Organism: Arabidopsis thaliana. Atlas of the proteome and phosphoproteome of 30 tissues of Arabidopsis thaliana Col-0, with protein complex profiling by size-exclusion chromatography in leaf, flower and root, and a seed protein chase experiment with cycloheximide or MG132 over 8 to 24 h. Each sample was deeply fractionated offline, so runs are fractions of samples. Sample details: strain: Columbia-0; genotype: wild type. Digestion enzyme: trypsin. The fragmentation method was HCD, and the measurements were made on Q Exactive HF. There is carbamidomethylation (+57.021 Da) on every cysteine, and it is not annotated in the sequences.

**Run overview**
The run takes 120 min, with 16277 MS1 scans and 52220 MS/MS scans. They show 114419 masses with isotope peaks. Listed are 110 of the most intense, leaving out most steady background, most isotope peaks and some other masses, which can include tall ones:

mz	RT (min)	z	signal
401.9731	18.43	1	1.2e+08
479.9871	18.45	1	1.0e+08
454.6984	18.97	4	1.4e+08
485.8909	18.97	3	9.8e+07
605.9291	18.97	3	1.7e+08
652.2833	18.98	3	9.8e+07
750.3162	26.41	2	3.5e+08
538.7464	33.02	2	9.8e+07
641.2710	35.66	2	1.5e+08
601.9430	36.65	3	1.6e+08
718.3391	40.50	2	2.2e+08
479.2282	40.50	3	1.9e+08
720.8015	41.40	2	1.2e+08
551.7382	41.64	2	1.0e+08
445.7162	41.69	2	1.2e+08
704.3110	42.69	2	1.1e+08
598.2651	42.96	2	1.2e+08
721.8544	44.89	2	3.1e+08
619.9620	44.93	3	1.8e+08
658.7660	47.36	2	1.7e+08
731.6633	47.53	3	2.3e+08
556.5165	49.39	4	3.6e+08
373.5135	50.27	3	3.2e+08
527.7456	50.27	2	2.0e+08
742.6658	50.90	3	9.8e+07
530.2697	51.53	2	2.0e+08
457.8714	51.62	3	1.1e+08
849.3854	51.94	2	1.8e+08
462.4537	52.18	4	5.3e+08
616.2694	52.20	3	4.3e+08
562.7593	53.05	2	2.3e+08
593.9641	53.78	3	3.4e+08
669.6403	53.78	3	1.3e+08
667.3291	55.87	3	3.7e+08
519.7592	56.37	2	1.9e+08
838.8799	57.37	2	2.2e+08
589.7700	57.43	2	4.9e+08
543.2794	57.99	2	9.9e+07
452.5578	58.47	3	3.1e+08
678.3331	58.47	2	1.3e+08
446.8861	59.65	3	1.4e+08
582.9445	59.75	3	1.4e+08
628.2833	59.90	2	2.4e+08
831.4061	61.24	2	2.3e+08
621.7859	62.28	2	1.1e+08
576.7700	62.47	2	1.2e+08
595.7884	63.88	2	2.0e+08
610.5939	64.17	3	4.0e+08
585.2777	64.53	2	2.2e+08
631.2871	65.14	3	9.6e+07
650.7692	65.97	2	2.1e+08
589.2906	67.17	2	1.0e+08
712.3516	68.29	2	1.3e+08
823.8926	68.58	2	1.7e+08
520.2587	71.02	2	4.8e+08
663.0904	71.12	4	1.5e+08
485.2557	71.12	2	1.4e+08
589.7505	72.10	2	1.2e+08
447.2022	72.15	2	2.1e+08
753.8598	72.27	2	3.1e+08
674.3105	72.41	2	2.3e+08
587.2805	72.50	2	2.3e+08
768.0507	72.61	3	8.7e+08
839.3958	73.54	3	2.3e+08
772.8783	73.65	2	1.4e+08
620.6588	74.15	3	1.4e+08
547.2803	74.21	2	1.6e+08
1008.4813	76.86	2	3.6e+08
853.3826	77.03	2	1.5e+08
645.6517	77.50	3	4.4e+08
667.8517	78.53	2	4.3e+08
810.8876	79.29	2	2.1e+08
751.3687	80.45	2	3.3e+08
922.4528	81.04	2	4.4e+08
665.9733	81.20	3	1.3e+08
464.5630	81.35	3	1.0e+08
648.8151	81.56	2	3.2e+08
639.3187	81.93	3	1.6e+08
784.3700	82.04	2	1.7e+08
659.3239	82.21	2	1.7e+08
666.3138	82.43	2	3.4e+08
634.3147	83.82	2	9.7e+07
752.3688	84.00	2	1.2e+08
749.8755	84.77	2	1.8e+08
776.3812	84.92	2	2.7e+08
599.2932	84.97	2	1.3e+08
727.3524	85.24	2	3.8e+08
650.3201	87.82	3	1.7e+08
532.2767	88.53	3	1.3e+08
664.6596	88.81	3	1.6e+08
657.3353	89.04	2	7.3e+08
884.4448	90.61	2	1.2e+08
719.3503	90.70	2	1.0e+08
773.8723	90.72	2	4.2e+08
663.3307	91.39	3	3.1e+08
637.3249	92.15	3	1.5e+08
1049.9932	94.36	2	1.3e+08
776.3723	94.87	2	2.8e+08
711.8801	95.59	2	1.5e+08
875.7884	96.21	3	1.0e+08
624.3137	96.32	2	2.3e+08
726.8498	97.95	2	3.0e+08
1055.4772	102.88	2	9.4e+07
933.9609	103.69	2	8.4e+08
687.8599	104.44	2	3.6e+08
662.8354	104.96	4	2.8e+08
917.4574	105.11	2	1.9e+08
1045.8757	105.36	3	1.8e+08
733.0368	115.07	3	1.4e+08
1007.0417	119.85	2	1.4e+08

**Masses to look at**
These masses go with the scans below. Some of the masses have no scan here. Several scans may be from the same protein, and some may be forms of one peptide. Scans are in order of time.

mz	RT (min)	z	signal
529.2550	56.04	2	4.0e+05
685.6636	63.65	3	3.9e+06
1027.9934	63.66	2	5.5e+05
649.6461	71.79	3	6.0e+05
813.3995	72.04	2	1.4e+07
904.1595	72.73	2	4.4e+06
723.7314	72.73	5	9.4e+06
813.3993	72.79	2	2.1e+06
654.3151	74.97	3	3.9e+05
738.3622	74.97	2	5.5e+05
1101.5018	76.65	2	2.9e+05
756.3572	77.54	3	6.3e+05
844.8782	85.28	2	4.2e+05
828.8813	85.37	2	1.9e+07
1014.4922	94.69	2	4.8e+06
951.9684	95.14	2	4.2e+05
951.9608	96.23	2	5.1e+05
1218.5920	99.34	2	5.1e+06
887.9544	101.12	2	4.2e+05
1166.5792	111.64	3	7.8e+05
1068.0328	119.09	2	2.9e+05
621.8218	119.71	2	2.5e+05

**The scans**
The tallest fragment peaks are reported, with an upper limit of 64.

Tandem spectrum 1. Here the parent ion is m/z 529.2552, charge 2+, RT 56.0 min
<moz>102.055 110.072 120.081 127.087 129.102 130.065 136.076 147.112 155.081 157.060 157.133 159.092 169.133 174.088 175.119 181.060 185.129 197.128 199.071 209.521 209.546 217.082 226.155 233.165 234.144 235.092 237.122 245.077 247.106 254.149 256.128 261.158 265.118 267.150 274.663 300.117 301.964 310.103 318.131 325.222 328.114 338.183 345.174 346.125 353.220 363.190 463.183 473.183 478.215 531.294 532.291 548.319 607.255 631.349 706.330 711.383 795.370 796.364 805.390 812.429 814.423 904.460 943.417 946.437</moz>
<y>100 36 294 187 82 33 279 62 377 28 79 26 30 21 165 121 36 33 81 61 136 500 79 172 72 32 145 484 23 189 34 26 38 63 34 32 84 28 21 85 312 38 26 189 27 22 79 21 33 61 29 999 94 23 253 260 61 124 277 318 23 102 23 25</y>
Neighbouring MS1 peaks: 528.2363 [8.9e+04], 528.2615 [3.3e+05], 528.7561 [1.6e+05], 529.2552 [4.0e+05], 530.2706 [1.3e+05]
Suggested sequence: DETYPLYR as its M+1 isotope (98%)
Protein: Protein trichome birefringence-like 45 (TBL45, O80872)
Peak annotations:
E immonium	102.055
Y immonium	136.076
y1	175.119
a2	217.082
internal TY-CO	237.122
b2	245.077
internal TY-H2O	247.106
internal TY	265.118
y4++	274.663
a3	318.131
b3-H2O	328.114
y2	338.183
b3	346.125
y4-NH3	531.294
y4	548.319
y5	711.383
y6	812.429

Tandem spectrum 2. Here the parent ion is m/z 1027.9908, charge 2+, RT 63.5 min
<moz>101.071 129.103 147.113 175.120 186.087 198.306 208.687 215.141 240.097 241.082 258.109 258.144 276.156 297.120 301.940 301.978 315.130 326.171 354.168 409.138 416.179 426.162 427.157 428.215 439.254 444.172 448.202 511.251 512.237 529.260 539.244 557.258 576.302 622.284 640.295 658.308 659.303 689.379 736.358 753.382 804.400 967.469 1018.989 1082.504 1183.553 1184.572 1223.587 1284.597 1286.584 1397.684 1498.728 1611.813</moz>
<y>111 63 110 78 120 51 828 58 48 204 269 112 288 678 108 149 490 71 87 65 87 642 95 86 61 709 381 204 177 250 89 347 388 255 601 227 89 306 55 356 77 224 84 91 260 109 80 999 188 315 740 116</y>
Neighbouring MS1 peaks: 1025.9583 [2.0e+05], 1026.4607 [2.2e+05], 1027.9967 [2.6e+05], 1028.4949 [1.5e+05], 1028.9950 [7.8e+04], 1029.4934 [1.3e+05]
Suggested sequence: EGQEITITTDYDIKGDEK (98%)
Protein: Pyruvate kinase (At5g63680, Q0WN17)
Peak annotations:
Q immonium	101.071
y1-H2O	129.103
y1	147.113
internal GQ	186.087
internal IT	215.141
internal QE-H2O	240.097
internal QE	258.109
y2-H2O	258.144
y2	276.156
b3-H2O	297.120
b3	315.130
a4	416.179
b4-H2O	426.162
internal GQEI	428.215
b4	444.172
y4	448.202
a5	529.260
b5-H2O	539.244
b5	557.258
y5	576.302
b6-H2O	640.295
b6	658.308
y6	689.379
b7-H2O	753.382
y7	804.400
y8	967.469
parent-H2O++	1018.989
y9	1082.504
y10	1183.553
y11	1284.597
y12	1397.684
y13	1498.728
y14	1611.813

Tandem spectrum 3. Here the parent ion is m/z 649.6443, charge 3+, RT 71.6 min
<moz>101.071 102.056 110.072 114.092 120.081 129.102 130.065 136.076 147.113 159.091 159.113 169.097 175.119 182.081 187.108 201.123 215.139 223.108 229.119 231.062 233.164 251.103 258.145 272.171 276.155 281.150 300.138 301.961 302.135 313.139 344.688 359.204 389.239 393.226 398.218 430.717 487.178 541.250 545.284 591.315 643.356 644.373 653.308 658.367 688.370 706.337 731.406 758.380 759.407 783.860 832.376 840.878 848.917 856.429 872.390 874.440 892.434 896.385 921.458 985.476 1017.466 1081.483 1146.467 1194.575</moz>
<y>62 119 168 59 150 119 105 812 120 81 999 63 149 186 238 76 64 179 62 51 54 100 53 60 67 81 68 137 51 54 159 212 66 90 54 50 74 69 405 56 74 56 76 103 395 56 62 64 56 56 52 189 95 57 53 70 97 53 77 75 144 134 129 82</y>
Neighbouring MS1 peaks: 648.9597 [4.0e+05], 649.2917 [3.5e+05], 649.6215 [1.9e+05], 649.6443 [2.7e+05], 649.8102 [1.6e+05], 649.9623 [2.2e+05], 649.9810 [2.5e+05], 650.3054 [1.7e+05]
Suggested sequence: YSINEHGTEDIPAMIEK (99%)
Protein: Partial AB-hydrolase lipase domain-containing protein (At1g73920, A0A654ENQ6)
Peak annotations:
E immonium	102.056
H immonium	110.072
y1-H2O	129.102
Y immonium	136.076
y1	147.113
a2	223.108
b2	251.103
y2-H2O	258.145
y2	276.155
internal PAM	300.138
y6++	344.688
y3	389.239
y5	591.315
y6	688.370
y14-NH3++	783.860
y15++	848.917
y16++	892.434
b10	1146.467

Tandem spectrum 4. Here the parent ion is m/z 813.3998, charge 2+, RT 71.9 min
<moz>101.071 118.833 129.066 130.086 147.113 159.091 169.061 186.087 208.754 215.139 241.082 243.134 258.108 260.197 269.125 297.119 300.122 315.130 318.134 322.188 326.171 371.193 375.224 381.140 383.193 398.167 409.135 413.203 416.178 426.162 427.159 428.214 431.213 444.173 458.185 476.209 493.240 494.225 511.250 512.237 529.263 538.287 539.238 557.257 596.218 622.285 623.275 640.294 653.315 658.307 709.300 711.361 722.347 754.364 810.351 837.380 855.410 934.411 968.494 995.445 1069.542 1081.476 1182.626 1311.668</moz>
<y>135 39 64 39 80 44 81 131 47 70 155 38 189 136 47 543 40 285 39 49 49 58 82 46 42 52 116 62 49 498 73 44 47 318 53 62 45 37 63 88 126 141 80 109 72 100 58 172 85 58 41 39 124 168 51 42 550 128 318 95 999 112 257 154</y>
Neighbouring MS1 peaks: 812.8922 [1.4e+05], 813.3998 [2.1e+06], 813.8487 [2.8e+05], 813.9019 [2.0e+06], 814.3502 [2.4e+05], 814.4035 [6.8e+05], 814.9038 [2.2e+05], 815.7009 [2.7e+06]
Against scan 2, this peptide measures about 429.18 Da lighter. The peaks in common include scan 2's b3, b4, b5, b6 and y1. Moved by the same mass: scan 2's y6 to 260.197 (y2 here), y7 to 375.224 (y3 here), y8 to 538.287 (y4 here), y9 to 653.315 (y5 here), y10 to 754.364 (y6 here).
Suggested sequence: EGQEITITTDYDIK (99%)
Protein: Pyruvate kinase (At5g63680, Q0WN17)
Peak annotations:
Q immonium	101.071
y1-NH3	130.086
y1	147.113
b2-H2O	169.061
internal GQ	186.087
internal IT	215.139
internal EI	243.134
internal QE	258.108
y2	260.197
b3-H2O	297.119
b3	315.130
internal QEI	371.193
y3	375.224
a4	416.178
b4-H2O	426.162
internal GQEI	428.214
internal ITTD	431.213
b4	444.173
a5	529.263
y4	538.287
b5	557.257
b6-H2O	640.294
y5	653.315
b6	658.307
y12-H2O++	711.361
y6	754.364
y7	855.410
y8	968.494
y9	1069.542
y10	1182.626
y11	1311.668

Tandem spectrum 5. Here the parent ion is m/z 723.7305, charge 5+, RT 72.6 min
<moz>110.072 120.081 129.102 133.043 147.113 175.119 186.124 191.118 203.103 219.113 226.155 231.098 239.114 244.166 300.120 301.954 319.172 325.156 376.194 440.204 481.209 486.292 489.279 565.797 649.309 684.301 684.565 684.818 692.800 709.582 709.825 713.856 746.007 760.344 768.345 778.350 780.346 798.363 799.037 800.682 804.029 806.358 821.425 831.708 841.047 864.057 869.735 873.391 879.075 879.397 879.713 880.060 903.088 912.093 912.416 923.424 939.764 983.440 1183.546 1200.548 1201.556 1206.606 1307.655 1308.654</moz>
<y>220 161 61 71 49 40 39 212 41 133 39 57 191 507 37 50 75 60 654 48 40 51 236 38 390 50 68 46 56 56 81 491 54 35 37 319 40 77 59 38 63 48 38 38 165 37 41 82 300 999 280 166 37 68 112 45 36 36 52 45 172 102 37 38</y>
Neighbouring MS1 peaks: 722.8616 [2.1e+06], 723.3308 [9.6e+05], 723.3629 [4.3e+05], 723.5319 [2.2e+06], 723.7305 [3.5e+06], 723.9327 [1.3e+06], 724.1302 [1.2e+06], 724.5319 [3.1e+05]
Suggested sequence: AFFDVHEQEGSHPGGIHLEM[Oxidation]TGQNVTECIGGSR as its M+2 isotope (80%); AFFDVHEQEGSHPGGIHLEM[Oxidation]TGQN[Deamidated]VTECIGGSR as its M+1 isotope (5%)
The 1 Da shift has two readings: isotope or deamidation.
Protein: Phospho-2-dehydro-3-deoxyheptonate aldolase (At1g22410, Q9SK84)
Peak annotations (first sequence):
H immonium	110.072
F immonium	120.081
C(cam) immonium	133.043
y1	175.119
a2	191.118
internal TE-CO	203.103
b2	219.113
internal TE	231.098
y3	319.172
y6++	325.156
y4	376.194
y8++	440.204
b4	481.209
y5	489.279
y6	649.309
b12++	692.800
y7-H2O	760.344
y7	778.350
b22+++	798.363
b23+++	841.047
y8	879.397
b25+++	912.093
b17++	923.424
y22++	1183.546

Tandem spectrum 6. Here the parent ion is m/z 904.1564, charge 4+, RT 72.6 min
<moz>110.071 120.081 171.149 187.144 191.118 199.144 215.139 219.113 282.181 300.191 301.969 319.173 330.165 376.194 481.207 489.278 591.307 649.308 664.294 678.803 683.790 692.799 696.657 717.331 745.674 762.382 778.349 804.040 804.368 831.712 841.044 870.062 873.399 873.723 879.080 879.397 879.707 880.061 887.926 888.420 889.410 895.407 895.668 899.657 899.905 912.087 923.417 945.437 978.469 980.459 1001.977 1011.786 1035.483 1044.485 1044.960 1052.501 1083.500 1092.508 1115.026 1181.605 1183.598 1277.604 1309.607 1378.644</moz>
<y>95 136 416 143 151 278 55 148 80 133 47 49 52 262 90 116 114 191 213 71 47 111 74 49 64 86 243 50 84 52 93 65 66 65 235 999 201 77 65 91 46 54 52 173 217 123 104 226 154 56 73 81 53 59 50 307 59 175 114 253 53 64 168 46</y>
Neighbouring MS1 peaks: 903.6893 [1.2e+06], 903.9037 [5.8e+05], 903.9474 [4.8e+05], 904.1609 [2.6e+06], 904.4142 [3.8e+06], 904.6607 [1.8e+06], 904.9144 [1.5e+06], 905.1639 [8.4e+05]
Suggested sequence: AFFDVHEQEGSHPGGIHLEM[Oxidation]TGQNVTECIGGSR as its M+1 isotope (95%)
Protein: Phospho-2-dehydro-3-deoxyheptonate aldolase (At1g22410, Q9SK84)
Peak annotations:
H immonium	110.071
F immonium	120.081
a2	191.118
b2	219.113
y3	319.173
internal VTE	330.165
y4	376.194
b4	481.207
y5	489.278
y6	649.308
b12-H2O++	683.790
b12++	692.799
b19+++	696.657
b6	717.331
b20+++	745.674
y7	778.349
b23+++	841.044
y8	879.397
parent-NH3++++	899.657
parent-NH3++++ M+1	899.905
b25+++	912.087
b17++	923.417
y9	978.469
y28+++	1011.786
b19-H2O++	1035.483
b19++	1044.485
y10	1092.508
y21++	1115.026
y13	1378.644

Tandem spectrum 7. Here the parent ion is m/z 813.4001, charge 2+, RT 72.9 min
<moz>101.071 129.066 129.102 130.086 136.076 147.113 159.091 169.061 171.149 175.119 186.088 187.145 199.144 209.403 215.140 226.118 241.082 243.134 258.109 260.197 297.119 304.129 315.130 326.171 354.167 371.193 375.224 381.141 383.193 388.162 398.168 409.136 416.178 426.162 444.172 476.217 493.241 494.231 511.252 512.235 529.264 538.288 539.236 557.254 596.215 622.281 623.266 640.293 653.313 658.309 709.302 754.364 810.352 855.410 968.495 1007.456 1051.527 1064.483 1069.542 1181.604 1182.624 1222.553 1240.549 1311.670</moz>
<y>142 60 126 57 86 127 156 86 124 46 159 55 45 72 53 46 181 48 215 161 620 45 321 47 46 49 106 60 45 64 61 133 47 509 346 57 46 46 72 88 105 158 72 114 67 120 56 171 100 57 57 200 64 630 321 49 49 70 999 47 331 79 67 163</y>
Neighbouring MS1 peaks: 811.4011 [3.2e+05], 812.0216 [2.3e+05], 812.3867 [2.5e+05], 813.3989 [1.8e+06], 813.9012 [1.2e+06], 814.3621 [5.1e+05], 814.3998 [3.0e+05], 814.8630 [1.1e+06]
The same precursor as scan 4. Shared peaks include scan 4's y4, y5, y6, y7, y8, y9, y10 and y11.
Suggested sequence: EGQEITITTDYDIK (99%)
Protein: Pyruvate kinase (At5g63680, Q0WN17)
Peak annotations:
Q immonium	101.071
y1-H2O	129.102
y1-NH3	130.086
Y immonium	136.076
y1	147.113
b2-H2O	169.061
internal GQ	186.088
internal IT-CO	187.145
internal IT	215.140
internal EI	243.134
internal QE	258.109
y2	260.197
b3-H2O	297.119
b3	315.130
internal QEI	371.193
y3	375.224
a4	416.178
b4-H2O	426.162
b4	444.172
a5	529.264
y4	538.288
b5	557.254
b6-H2O	640.293
y5	653.313
b6	658.309
y6	754.364
y7	855.410
y8	968.495
y9-H2O	1051.527
y9	1069.542
y10	1182.624
y11	1311.670

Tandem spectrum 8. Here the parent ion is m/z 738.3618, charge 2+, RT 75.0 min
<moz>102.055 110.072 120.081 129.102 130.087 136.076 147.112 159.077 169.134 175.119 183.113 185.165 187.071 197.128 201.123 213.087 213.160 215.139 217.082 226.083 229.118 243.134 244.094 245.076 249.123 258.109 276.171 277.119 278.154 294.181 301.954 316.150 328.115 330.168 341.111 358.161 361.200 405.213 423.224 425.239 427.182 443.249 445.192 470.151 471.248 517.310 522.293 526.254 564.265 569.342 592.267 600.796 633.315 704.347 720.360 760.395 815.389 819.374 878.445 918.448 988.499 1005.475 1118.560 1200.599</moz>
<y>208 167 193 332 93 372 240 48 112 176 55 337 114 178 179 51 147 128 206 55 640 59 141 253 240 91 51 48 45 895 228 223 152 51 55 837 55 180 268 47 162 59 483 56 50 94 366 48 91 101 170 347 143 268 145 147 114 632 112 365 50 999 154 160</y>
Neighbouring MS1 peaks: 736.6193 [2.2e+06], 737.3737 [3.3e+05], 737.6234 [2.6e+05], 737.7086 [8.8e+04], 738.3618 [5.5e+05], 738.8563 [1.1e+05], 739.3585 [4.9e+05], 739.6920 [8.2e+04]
Suggested sequence: LDEISVDASNAWR (99%)
Protein: Protein trichome birefringence-like 45 (TBL45, O80872)
Peak annotations:
E immonium	102.055
y1	175.119
a2	201.123
b2	229.118
a3	330.168
b3	358.161
y2	361.200
a4	443.249
internal DEIS	445.192
b4	471.248
y5	633.315
y6	704.347
y7	819.374
y8	918.448
y9	1005.475
y10	1118.560

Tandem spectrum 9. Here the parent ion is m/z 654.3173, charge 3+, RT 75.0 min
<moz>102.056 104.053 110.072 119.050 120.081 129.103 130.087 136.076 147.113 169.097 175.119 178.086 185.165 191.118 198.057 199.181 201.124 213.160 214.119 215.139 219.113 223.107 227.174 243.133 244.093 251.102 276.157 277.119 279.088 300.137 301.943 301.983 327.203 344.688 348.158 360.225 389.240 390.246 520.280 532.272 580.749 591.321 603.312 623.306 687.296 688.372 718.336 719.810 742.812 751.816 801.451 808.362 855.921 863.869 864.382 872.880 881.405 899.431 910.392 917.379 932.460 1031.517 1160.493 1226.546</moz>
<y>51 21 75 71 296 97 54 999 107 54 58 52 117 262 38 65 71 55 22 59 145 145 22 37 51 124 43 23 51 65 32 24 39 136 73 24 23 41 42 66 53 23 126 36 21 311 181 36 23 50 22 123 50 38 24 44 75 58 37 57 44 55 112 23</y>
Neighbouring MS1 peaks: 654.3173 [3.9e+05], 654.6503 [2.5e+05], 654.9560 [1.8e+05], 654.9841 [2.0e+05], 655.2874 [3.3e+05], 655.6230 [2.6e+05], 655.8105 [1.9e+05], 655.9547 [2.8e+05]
Suggested sequence: YSINEHATEDIPAMIEK (99%)
Protein: a variant or close relative of Partial AB-hydrolase lipase domain-containing protein (At1g73920, A0A654ENQ6)
Peak annotations:
E immonium	102.056
M immonium	104.053
H immonium	110.072
y1-H2O	129.103
y1-NH3	130.087
Y immonium	136.076
y1	147.113
internal PA	169.097
internal SI	201.124
internal IE-CO	215.139
a2	223.107
internal IE	243.133
internal NE	244.093
b2	251.102
y2	276.157
internal PAM	300.137
y6++	344.688
y3	389.240
y4	520.280
b10++	580.749
y5	591.321
y6	688.372
y7	801.451
y15++	855.921
y16++	899.431
b10	1160.493

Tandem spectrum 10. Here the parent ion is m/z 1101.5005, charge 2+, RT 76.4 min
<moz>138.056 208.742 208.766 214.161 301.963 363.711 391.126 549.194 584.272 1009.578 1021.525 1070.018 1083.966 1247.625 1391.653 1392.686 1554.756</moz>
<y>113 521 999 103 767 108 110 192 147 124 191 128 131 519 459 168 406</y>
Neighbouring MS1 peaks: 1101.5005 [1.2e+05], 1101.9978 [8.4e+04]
Suggested sequence: SANM[Oxidation]EVYGSPEPLDLGESYK (90%)
Protein: Partial AB-hydrolase lipase domain-containing protein (At1g73920, A0A654ENQ6)
Peak annotations:
b5	549.194
b6-CH4SO	584.272
y9	1021.525
y11	1247.625
y13	1391.653
y14	1554.756

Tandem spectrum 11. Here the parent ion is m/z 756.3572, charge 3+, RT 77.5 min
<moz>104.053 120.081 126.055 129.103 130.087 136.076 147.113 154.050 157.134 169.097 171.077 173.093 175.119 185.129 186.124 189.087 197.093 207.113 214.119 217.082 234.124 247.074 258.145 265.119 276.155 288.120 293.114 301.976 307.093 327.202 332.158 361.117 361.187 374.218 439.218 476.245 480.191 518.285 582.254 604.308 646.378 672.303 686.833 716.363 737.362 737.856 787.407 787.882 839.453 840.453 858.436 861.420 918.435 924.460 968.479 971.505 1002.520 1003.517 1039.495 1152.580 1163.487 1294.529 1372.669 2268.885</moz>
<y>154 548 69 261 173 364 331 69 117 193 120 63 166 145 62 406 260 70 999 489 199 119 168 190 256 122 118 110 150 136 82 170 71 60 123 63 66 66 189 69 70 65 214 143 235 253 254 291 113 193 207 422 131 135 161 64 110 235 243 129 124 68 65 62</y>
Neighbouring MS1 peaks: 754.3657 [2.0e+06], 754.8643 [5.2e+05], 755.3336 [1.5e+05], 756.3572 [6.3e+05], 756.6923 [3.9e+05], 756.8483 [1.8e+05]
Suggested sequence: unassigned

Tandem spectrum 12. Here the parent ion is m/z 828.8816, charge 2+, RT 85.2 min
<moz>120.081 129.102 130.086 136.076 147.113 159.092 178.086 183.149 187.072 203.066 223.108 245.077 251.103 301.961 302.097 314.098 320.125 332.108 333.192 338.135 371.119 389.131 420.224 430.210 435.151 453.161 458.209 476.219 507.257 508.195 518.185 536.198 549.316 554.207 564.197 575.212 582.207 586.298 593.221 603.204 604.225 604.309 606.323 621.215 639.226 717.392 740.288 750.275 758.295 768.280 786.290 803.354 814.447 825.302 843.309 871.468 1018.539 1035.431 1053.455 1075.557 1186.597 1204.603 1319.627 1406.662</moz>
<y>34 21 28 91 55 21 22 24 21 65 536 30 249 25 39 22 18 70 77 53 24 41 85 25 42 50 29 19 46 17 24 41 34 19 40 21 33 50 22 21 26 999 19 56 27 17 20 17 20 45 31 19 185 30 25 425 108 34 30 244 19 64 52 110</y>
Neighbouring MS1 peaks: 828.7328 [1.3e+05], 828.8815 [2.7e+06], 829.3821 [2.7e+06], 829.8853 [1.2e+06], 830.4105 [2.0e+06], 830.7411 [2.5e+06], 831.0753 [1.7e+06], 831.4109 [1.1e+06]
Suggested sequence: SYSDEGFGPIPSSWK (99%)
Protein: Subtilisin-like protease SBT1.7 (SBT1.7, O65351)
Peak annotations:
F immonium	120.081
y1-H2O	129.102
y1-NH3	130.086
Y immonium	136.076
y1	147.113
W immonium	159.092
internal EG	187.072
internal SD	203.066
a2	223.108
internal DE	245.077
b2	251.103
internal DEG	302.097
internal SDE-H2O	314.098
b3-H2O	320.125
internal SDE	332.108
y2	333.192
b3	338.135
internal SDEG	389.131
y3	420.224
b4-H2O	435.151
b4	453.161
y4	507.257
a5	554.207
b5-H2O	564.197
b5	582.207
y5-H2O	586.298
y5	604.309
b6-H2O	621.215
b6	639.226
y6	717.392
a7	758.295
b7-H2O	768.280
b7	786.290
y7	814.447
b8-H2O	825.302
b8	843.309
y8	871.468
y9	1018.539
b10	1053.455
y10	1075.557
y11-H2O	1186.597
y11	1204.603
y12	1319.627
y13	1406.662

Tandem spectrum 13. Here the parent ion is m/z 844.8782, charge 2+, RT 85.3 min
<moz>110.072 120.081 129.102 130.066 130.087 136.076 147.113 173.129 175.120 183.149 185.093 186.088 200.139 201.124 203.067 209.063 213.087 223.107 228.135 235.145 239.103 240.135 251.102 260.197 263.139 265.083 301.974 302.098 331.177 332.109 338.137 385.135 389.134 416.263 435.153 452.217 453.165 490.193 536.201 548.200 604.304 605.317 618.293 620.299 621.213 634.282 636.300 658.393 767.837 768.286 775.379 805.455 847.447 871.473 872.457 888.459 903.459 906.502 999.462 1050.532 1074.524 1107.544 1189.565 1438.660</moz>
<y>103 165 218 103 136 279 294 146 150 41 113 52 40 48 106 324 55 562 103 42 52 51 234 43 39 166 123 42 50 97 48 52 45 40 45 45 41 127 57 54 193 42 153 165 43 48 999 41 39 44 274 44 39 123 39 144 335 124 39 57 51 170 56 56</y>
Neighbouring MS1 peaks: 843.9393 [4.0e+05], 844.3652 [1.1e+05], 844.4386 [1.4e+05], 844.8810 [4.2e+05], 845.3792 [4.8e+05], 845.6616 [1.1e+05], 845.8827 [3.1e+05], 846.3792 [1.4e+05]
Against scan 12, this peptide measures about 31.99 Da heavier. The peaks in common include scan 12's b2, b3, b4 and y1. Moved by the same mass: scan 12's y3 to 452.217, y5 to 636.300, y8 to 903.459, y9 to 1050.532, y10 to 1107.544.
Suggested sequence: SYSDEGFGPIPSSW[Dioxidation]K (90%)
Protein: Subtilisin-like protease SBT1.7 (SBT1.7, O65351)
Peak annotations:
F immonium	120.081
y1-H2O	129.102
y1-NH3	130.087
Y immonium	136.076
y1	147.113
internal PS	185.093
internal SD	203.067
a2	223.107
b2	251.102
internal DEG	302.098
internal SDE	332.109
b3	338.137
internal SDEG	389.134
b4-H2O	435.153
y3	452.217
b4	453.165
internal PSSW[Dioxidation]	490.193
y5-H2O	618.293
b6-H2O	621.213
y5	636.300
b7-H2O	768.286
y8	903.459
y9	1050.532
y10	1107.544
y13	1438.660

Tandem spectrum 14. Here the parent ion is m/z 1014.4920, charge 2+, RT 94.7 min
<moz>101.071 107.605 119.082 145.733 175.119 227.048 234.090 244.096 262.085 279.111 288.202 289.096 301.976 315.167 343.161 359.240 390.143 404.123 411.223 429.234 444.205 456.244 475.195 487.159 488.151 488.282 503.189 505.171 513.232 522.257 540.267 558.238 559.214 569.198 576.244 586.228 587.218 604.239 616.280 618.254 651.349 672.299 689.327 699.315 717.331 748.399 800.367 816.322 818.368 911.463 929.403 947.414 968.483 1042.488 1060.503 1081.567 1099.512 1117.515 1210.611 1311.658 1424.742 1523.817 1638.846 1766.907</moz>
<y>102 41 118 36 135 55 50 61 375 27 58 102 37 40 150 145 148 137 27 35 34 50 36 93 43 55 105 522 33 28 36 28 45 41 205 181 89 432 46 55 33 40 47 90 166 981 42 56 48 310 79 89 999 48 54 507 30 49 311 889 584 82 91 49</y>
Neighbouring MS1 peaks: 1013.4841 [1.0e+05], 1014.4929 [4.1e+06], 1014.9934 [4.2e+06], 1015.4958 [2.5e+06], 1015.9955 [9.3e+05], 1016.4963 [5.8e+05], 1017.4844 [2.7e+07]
Suggested sequence: TCQDVITELGYPYEAIR (99%)
Protein: Partial AB-hydrolase lipase domain-containing protein (At1g73920, A0A654ENQ6)
Peak annotations:
Q immonium	101.071
y1	175.119
a2	234.090
b2	262.085
y2	288.202
internal CQ	289.096
internal QDV	343.161
y3	359.240
b3	390.143
internal CQD	404.123
internal DVIT	429.234
internal QDVI	456.244
b4-H2O	487.159
y4	488.282
internal CQDV	503.189
b4	505.171
a5	576.244
b5-H2O	586.228
b5-NH3	587.218
b5	604.239
y5	651.349
a6	689.327
b6-H2O	699.315
b6	717.331
y6	748.399
b7-H2O	800.367
b7	818.368
y7	911.463
b8-H2O	929.403
b8	947.414
y8	968.483
b9-H2O	1042.488
b9	1060.503
y9	1081.567
b10-H2O	1099.512
b10	1117.515
y10	1210.611
y11	1311.658
y12	1424.742
y13	1523.817
y14	1638.846
y15	1766.907

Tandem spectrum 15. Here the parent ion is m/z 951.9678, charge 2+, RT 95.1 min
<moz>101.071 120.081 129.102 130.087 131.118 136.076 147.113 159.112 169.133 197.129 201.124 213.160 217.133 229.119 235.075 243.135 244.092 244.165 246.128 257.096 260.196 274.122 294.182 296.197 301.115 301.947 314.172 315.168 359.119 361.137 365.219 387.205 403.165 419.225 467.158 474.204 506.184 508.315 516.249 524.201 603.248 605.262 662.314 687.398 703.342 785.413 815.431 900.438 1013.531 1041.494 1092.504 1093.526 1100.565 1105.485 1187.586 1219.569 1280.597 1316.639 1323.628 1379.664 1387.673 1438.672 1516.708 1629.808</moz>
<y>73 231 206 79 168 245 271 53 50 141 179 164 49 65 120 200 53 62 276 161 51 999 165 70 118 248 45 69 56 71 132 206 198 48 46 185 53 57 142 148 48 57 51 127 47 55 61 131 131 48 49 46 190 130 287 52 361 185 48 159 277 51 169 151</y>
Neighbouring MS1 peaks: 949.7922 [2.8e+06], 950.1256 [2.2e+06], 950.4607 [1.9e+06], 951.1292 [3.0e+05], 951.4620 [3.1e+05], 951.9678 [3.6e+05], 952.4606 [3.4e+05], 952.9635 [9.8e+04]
Suggested sequence: ICIEAESSLDYNTIFK (90%)
Protein: Pyruvate kinase (At5g63680, Q0WN17)
Peak annotations:
F immonium	120.081
y1-H2O	129.102
y1-NH3	130.087
Y immonium	136.076
y1	147.113
internal SL	201.124
internal LD	229.119
internal IE	243.135
a2	246.128
b2	274.122
y2	294.182
internal IEA	314.172
b3	387.205
internal CIE	403.165
internal CIEA	474.204
y4	508.315
b4	516.249
y6	785.413
y7	900.438
y8	1013.531
y9	1100.565
y10	1187.586
y11	1316.639
y12	1387.673
y13	1516.708
y14	1629.808

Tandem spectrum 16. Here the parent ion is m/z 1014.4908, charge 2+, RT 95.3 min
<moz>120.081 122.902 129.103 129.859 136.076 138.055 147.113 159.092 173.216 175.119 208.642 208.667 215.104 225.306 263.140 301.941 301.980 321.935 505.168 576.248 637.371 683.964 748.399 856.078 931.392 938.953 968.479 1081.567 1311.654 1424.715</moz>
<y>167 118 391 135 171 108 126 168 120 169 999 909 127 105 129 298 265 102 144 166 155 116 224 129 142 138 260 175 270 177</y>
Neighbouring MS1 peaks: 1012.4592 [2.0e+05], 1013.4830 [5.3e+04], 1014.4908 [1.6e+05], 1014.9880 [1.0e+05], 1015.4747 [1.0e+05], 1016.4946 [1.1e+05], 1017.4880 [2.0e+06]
Same precursor as scan 14. Recurring here: scan 14's b4, y1, y6, y8, y9 and y11.
Suggested sequence: TCQDVITELGYPYEAIR (90%)
Protein: Partial AB-hydrolase lipase domain-containing protein (At1g73920, A0A654ENQ6)
Peak annotations:
Y immonium	136.076
y1	175.119
b4	505.168
y6	748.399
y8	968.479
y9	1081.567
y11	1311.654

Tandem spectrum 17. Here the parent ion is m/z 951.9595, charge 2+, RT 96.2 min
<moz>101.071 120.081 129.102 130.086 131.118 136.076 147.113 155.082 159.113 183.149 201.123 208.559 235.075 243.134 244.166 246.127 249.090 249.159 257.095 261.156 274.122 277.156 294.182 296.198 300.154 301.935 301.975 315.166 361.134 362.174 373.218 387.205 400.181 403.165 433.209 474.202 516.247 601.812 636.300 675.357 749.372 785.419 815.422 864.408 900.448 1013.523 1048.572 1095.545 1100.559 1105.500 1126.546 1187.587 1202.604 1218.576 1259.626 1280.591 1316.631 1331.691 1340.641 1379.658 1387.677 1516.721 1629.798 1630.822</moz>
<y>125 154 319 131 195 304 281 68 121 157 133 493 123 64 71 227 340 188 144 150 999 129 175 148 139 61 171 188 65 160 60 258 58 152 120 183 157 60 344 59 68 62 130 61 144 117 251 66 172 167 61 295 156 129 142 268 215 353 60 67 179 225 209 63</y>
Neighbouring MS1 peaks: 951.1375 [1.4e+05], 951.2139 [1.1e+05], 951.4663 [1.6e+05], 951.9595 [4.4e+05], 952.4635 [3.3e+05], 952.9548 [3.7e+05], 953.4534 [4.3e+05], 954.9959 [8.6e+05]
Same precursor as scan 15. The peaks in common include scan 15's y7, y8, y9, y10, y11, y12, y13 and y14.
Suggested sequence: ICIEAESSLDYNTIFK (99%)
Protein: Pyruvate kinase (At5g63680, Q0WN17)
Peak annotations:
F immonium	120.081
y1-H2O	129.102
y1-NH3	130.086
Y immonium	136.076
y1	147.113
a2	246.127
b2	274.122
y2-NH3	277.156
y2	294.182
b3	387.205
internal CIE	403.165
internal CIEA	474.202
b4	516.247
y6	785.419
y7	900.448
y8	1013.523
y9	1100.559
y10	1187.587
y11	1316.631
y12	1387.677
y13	1516.721
y14	1629.798

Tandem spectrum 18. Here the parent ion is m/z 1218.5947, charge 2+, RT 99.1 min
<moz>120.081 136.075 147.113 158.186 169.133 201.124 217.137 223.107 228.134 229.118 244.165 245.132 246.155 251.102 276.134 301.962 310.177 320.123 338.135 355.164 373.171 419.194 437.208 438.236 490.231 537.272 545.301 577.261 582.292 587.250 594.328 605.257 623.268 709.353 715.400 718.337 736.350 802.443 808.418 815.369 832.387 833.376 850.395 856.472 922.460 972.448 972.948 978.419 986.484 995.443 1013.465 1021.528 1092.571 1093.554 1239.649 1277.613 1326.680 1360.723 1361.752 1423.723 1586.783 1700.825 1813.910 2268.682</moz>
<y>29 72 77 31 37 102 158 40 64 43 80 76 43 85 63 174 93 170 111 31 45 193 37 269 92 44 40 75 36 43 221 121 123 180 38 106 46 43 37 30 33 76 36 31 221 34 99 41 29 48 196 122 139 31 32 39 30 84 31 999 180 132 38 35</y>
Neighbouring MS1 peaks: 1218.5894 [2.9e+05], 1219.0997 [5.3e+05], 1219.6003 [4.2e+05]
Suggested sequence: SYSVADLNYPSFAVNVDGVGAYK (99%)
Protein: Subtilisin-like protease SBT1.7 (SBT1.7, O65351)
Peak annotations:
F immonium	120.081
Y immonium	136.075
y1	147.113
internal DL-CO	201.124
a2	223.107
internal LN	228.134
internal DL	229.118
b2	251.102
y2	310.177
b3-H2O	320.123
b3	338.135
internal SVAD	373.171
b4-H2O	419.194
b4	437.208
y4	438.236
b5-H2O	490.231
y6	594.328
b6-H2O	605.257
b6	623.268
y7	709.353
b7-H2O	718.337
b7	736.350
y8	808.418
b8-H2O	832.387
b8-NH3	833.376
b8	850.395
y9	922.460
b9-H2O	995.443
b9	1013.465
y10	1021.528
y11	1092.571
y21++	1093.554
y12	1239.649
y13	1326.680
y14	1423.723
y15	1586.783
y16	1700.825
y17	1813.910

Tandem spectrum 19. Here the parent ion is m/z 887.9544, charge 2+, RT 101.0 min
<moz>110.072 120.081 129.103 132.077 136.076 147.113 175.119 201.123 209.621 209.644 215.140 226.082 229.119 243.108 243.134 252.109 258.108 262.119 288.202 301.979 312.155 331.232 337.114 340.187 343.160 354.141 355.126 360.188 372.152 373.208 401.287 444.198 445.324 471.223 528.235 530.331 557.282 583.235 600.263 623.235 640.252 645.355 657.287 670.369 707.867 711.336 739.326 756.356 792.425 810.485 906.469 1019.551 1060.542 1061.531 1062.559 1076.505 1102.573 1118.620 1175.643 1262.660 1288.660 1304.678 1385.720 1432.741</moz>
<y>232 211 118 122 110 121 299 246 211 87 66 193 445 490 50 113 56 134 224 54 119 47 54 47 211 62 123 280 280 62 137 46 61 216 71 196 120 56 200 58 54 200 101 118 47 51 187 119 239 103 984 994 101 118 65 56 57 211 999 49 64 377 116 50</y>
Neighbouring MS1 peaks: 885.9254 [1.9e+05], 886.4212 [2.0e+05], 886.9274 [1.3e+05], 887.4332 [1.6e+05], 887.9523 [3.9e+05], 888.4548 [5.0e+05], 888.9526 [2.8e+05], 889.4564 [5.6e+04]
Suggested sequence: VENQEGVLNFDEILR (60%); VENQEGVINFDEILR (35%)
Leucine and isoleucine cannot be told apart here.
Protein: Pyruvate kinase (At5g63680, Q0WN17)
Peak annotations (first sequence):
F immonium	120.081
y1	175.119
a2	201.123
internal EI-CO	215.140
b2	229.119
internal NQ	243.108
internal EI	243.134
internal QE	258.108
internal NF	262.119
y2	288.202
b3	343.160
internal ENQ-H2O	354.141
internal ENQ	372.152
y3	401.287
b4	471.223
y4	530.331
b5-NH3	583.235
b5	600.263
b6-NH3	640.252
y5	645.355
b6	657.287
y12-H2O++	707.867
b7-NH3	739.326
b7	756.356
y6	792.425
y7	906.469
y8	1019.551
y9	1118.620
y10	1175.643
y11	1304.678
y12	1432.741

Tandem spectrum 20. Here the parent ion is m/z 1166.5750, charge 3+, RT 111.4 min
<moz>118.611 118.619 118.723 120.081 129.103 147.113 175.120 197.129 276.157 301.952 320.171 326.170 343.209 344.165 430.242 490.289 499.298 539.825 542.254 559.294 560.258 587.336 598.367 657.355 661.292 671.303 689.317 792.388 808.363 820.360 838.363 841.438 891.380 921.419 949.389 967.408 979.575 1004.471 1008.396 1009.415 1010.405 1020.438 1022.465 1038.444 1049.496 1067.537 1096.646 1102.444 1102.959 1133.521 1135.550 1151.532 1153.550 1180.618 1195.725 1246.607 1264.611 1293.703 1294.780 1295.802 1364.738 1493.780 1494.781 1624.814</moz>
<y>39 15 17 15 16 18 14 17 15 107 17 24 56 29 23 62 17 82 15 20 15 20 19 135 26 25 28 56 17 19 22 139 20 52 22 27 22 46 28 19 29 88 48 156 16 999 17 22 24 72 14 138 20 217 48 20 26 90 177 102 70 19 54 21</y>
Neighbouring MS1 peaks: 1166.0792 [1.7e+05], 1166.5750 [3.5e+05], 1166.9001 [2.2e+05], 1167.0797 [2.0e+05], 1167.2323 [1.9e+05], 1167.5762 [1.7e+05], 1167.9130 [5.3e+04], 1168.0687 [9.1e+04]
Suggested sequence: YRPAVPILSVVVPVFTSDTFN[Deamidated]WSCSDESPAR (50%); YRPAVPILSVVVPVFTSDTFNWSCSDESPAR as its M+1 isotope (40%)
The 1 Da shift has two readings: isotope or deamidation.
Protein: Pyruvate kinase (At5g63680, Q0WN17)
Peak annotations (first sequence):
F immonium	120.081
y1	175.120
b2	320.171
y3	343.209
y4	430.242
b9-H2O++	490.289
b9++	499.298
b10-H2O++	539.825
y5-NH3	542.254
y5	559.294
b5	587.336
b11++	598.367
b9-H2O	979.575
y9	1008.396
b10	1096.646
y19++	1102.444
b11	1195.725
b12	1294.780

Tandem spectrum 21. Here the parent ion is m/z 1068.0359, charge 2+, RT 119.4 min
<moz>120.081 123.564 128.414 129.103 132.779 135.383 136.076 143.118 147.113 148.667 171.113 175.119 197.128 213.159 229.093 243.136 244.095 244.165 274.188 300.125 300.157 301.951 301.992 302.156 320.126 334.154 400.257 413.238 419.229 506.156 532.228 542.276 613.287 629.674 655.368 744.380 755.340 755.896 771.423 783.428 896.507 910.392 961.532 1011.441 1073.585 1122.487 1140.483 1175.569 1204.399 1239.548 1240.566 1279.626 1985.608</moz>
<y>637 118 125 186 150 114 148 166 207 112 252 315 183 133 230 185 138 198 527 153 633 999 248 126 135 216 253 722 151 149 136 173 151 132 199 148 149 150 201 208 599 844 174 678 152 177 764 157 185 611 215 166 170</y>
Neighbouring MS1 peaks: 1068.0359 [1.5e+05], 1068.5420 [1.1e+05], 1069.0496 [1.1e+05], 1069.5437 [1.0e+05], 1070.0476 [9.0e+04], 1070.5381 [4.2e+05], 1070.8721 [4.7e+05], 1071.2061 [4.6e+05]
Suggested sequence: AVEILEQLVETGSETM[Oxidation]DVR (99%)
Protein: T-complex protein 1 subunit theta (CCT8, Q94K05)
Peak annotations:
a2	143.118
b2	171.113
y1	175.119
internal LV	213.159
internal EI	243.136
y2	274.188
b3	300.157
b4	413.238
b6	655.368
b7	783.428
b8	896.507
y8	910.392
y9	1011.441
y10-H2O	1122.487
y10	1140.483
y11	1239.548

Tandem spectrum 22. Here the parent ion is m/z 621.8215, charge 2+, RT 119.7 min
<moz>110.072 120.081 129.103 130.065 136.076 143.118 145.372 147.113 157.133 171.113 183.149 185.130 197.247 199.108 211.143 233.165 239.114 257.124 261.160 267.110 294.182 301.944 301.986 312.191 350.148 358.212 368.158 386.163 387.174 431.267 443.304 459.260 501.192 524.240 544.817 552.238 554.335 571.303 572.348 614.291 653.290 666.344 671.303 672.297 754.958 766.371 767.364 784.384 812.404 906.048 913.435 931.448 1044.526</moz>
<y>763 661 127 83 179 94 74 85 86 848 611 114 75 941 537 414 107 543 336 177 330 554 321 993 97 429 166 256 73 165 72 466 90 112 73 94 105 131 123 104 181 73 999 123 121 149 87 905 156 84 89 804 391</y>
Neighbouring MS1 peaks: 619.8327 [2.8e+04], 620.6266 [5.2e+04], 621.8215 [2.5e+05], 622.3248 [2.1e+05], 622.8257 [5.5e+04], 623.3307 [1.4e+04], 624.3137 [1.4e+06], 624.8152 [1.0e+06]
Suggested sequence: TPLFLGLDEHT (99%)
Protein: Subtilisin-like protease SBT1.7 (SBT1.7, O65351)
Peak annotations:
H immonium	110.072
F immonium	120.081
a2	171.113
internal PL-CO	183.149
b2	199.108
internal PL	211.143
internal LF-CO	233.165
y2-H2O	239.114
y2	257.124
internal LF	261.160
internal EH	267.110
b3-H2O	294.182
b3	312.191
internal PLF	358.212
y3-H2O	368.158
y3	386.163
a4	431.267
b4	459.260
y4	501.192
b5-H2O	554.335
y10++	571.303
b5	572.348
y6-H2O	653.290
y6	671.303
y7-H2O	766.371
y7	784.384
y8-H2O	913.435
y8	931.448
y9	1044.526

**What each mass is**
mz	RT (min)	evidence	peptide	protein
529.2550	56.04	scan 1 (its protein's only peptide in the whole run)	DETYPLYR as its M+1 isotope	TBL45 (rests on one peptide)
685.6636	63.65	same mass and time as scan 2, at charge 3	EGQEITITTDYDIKGDEK	Pyruvate kinase (Q0WN17)
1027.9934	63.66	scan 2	EGQEITITTDYDIKGDEK	Pyruvate kinase (Q0WN17)
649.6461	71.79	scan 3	YSINEHGTEDIPAMIEK	Partial AB-hydrolase lipase domain-containing protein (A0A654ENQ6)
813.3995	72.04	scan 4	EGQEITITTDYDIK	Pyruvate kinase (Q0WN17)
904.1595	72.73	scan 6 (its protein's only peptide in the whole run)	AFFDVHEQEGSHPGGIHLEM[Oxidation]TGQNVTECIGGSR as its M+1 isotope	Phospho-2-dehydro-3-deoxyheptonate aldolase (Q9SK84) (rests on one peptide)
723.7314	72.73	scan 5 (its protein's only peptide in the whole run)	AFFDVHEQEGSHPGGIHLEM[Oxidation]TGQNVTECIGGSR as its M+2 isotope (uncertain)	Phospho-2-dehydro-3-deoxyheptonate aldolase (Q9SK84) (rests on one peptide)
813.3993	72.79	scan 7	EGQEITITTDYDIK	Pyruvate kinase (Q0WN17)
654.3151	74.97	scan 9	YSINEHATEDIPAMIEK	a variant or close relative of Partial AB-hydrolase lipase domain-containing protein (A0A654ENQ6)
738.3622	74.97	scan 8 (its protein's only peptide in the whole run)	LDEISVDASNAWR	TBL45 (rests on one peptide)
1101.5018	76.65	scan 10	SANM[Oxidation]EVYGSPEPLDLGESYK	Partial AB-hydrolase lipase domain-containing protein (A0A654ENQ6)
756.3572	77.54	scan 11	unlabelled	-
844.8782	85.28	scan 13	SYSDEGFGPIPSSW[Dioxidation]K	SBT1.7
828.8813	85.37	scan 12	SYSDEGFGPIPSSWK	SBT1.7
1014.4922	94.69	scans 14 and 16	TCQDVITELGYPYEAIR	Partial AB-hydrolase lipase domain-containing protein (A0A654ENQ6)
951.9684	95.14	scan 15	ICIEAESSLDYNTIFK	Pyruvate kinase (Q0WN17)
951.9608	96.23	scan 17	ICIEAESSLDYNTIFK	Pyruvate kinase (Q0WN17)
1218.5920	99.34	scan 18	SYSVADLNYPSFAVNVDGVGAYK	SBT1.7
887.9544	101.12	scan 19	VENQEGVLNFDEILR (I or L uncertain)	Pyruvate kinase (Q0WN17)
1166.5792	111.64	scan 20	YRPAVPILSVVVPVFTSDTFN[Deamidated]WSCSDESPAR (uncertain)	Pyruvate kinase (Q0WN17)
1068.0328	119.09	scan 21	AVEILEQLVETGSETM[Oxidation]DVR	CCT8
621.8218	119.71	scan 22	TPLFLGLDEHT	SBT1.7

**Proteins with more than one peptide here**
- Scans 1 and 8: 2 peptides of Protein trichome birefringence-like 45 (TBL45, O80872). These scans cover residues 66-73 and 197-209 of its 398 residues.
- Scans 2, 4, 7, 15, 17, 19 and 20: 5 peptides of Pyruvate kinase (At5g63680, Q0WN17). These scans cover residues 105-122, 241-255, 351-366 and 414-444 of its 510 residues.
- Scans 3, 9, 10, 14 and 16: 4 peptides of Partial AB-hydrolase lipase domain-containing protein (At1g73920, A0A654ENQ6) or of its close relatives.
- Scans 12, 13, 18 and 22: 3 peptides of Subtilisin-like protease SBT1.7 (SBT1.7, O65351). These scans cover residues 110-120, 148-162 and 652-674 of its 757 residues.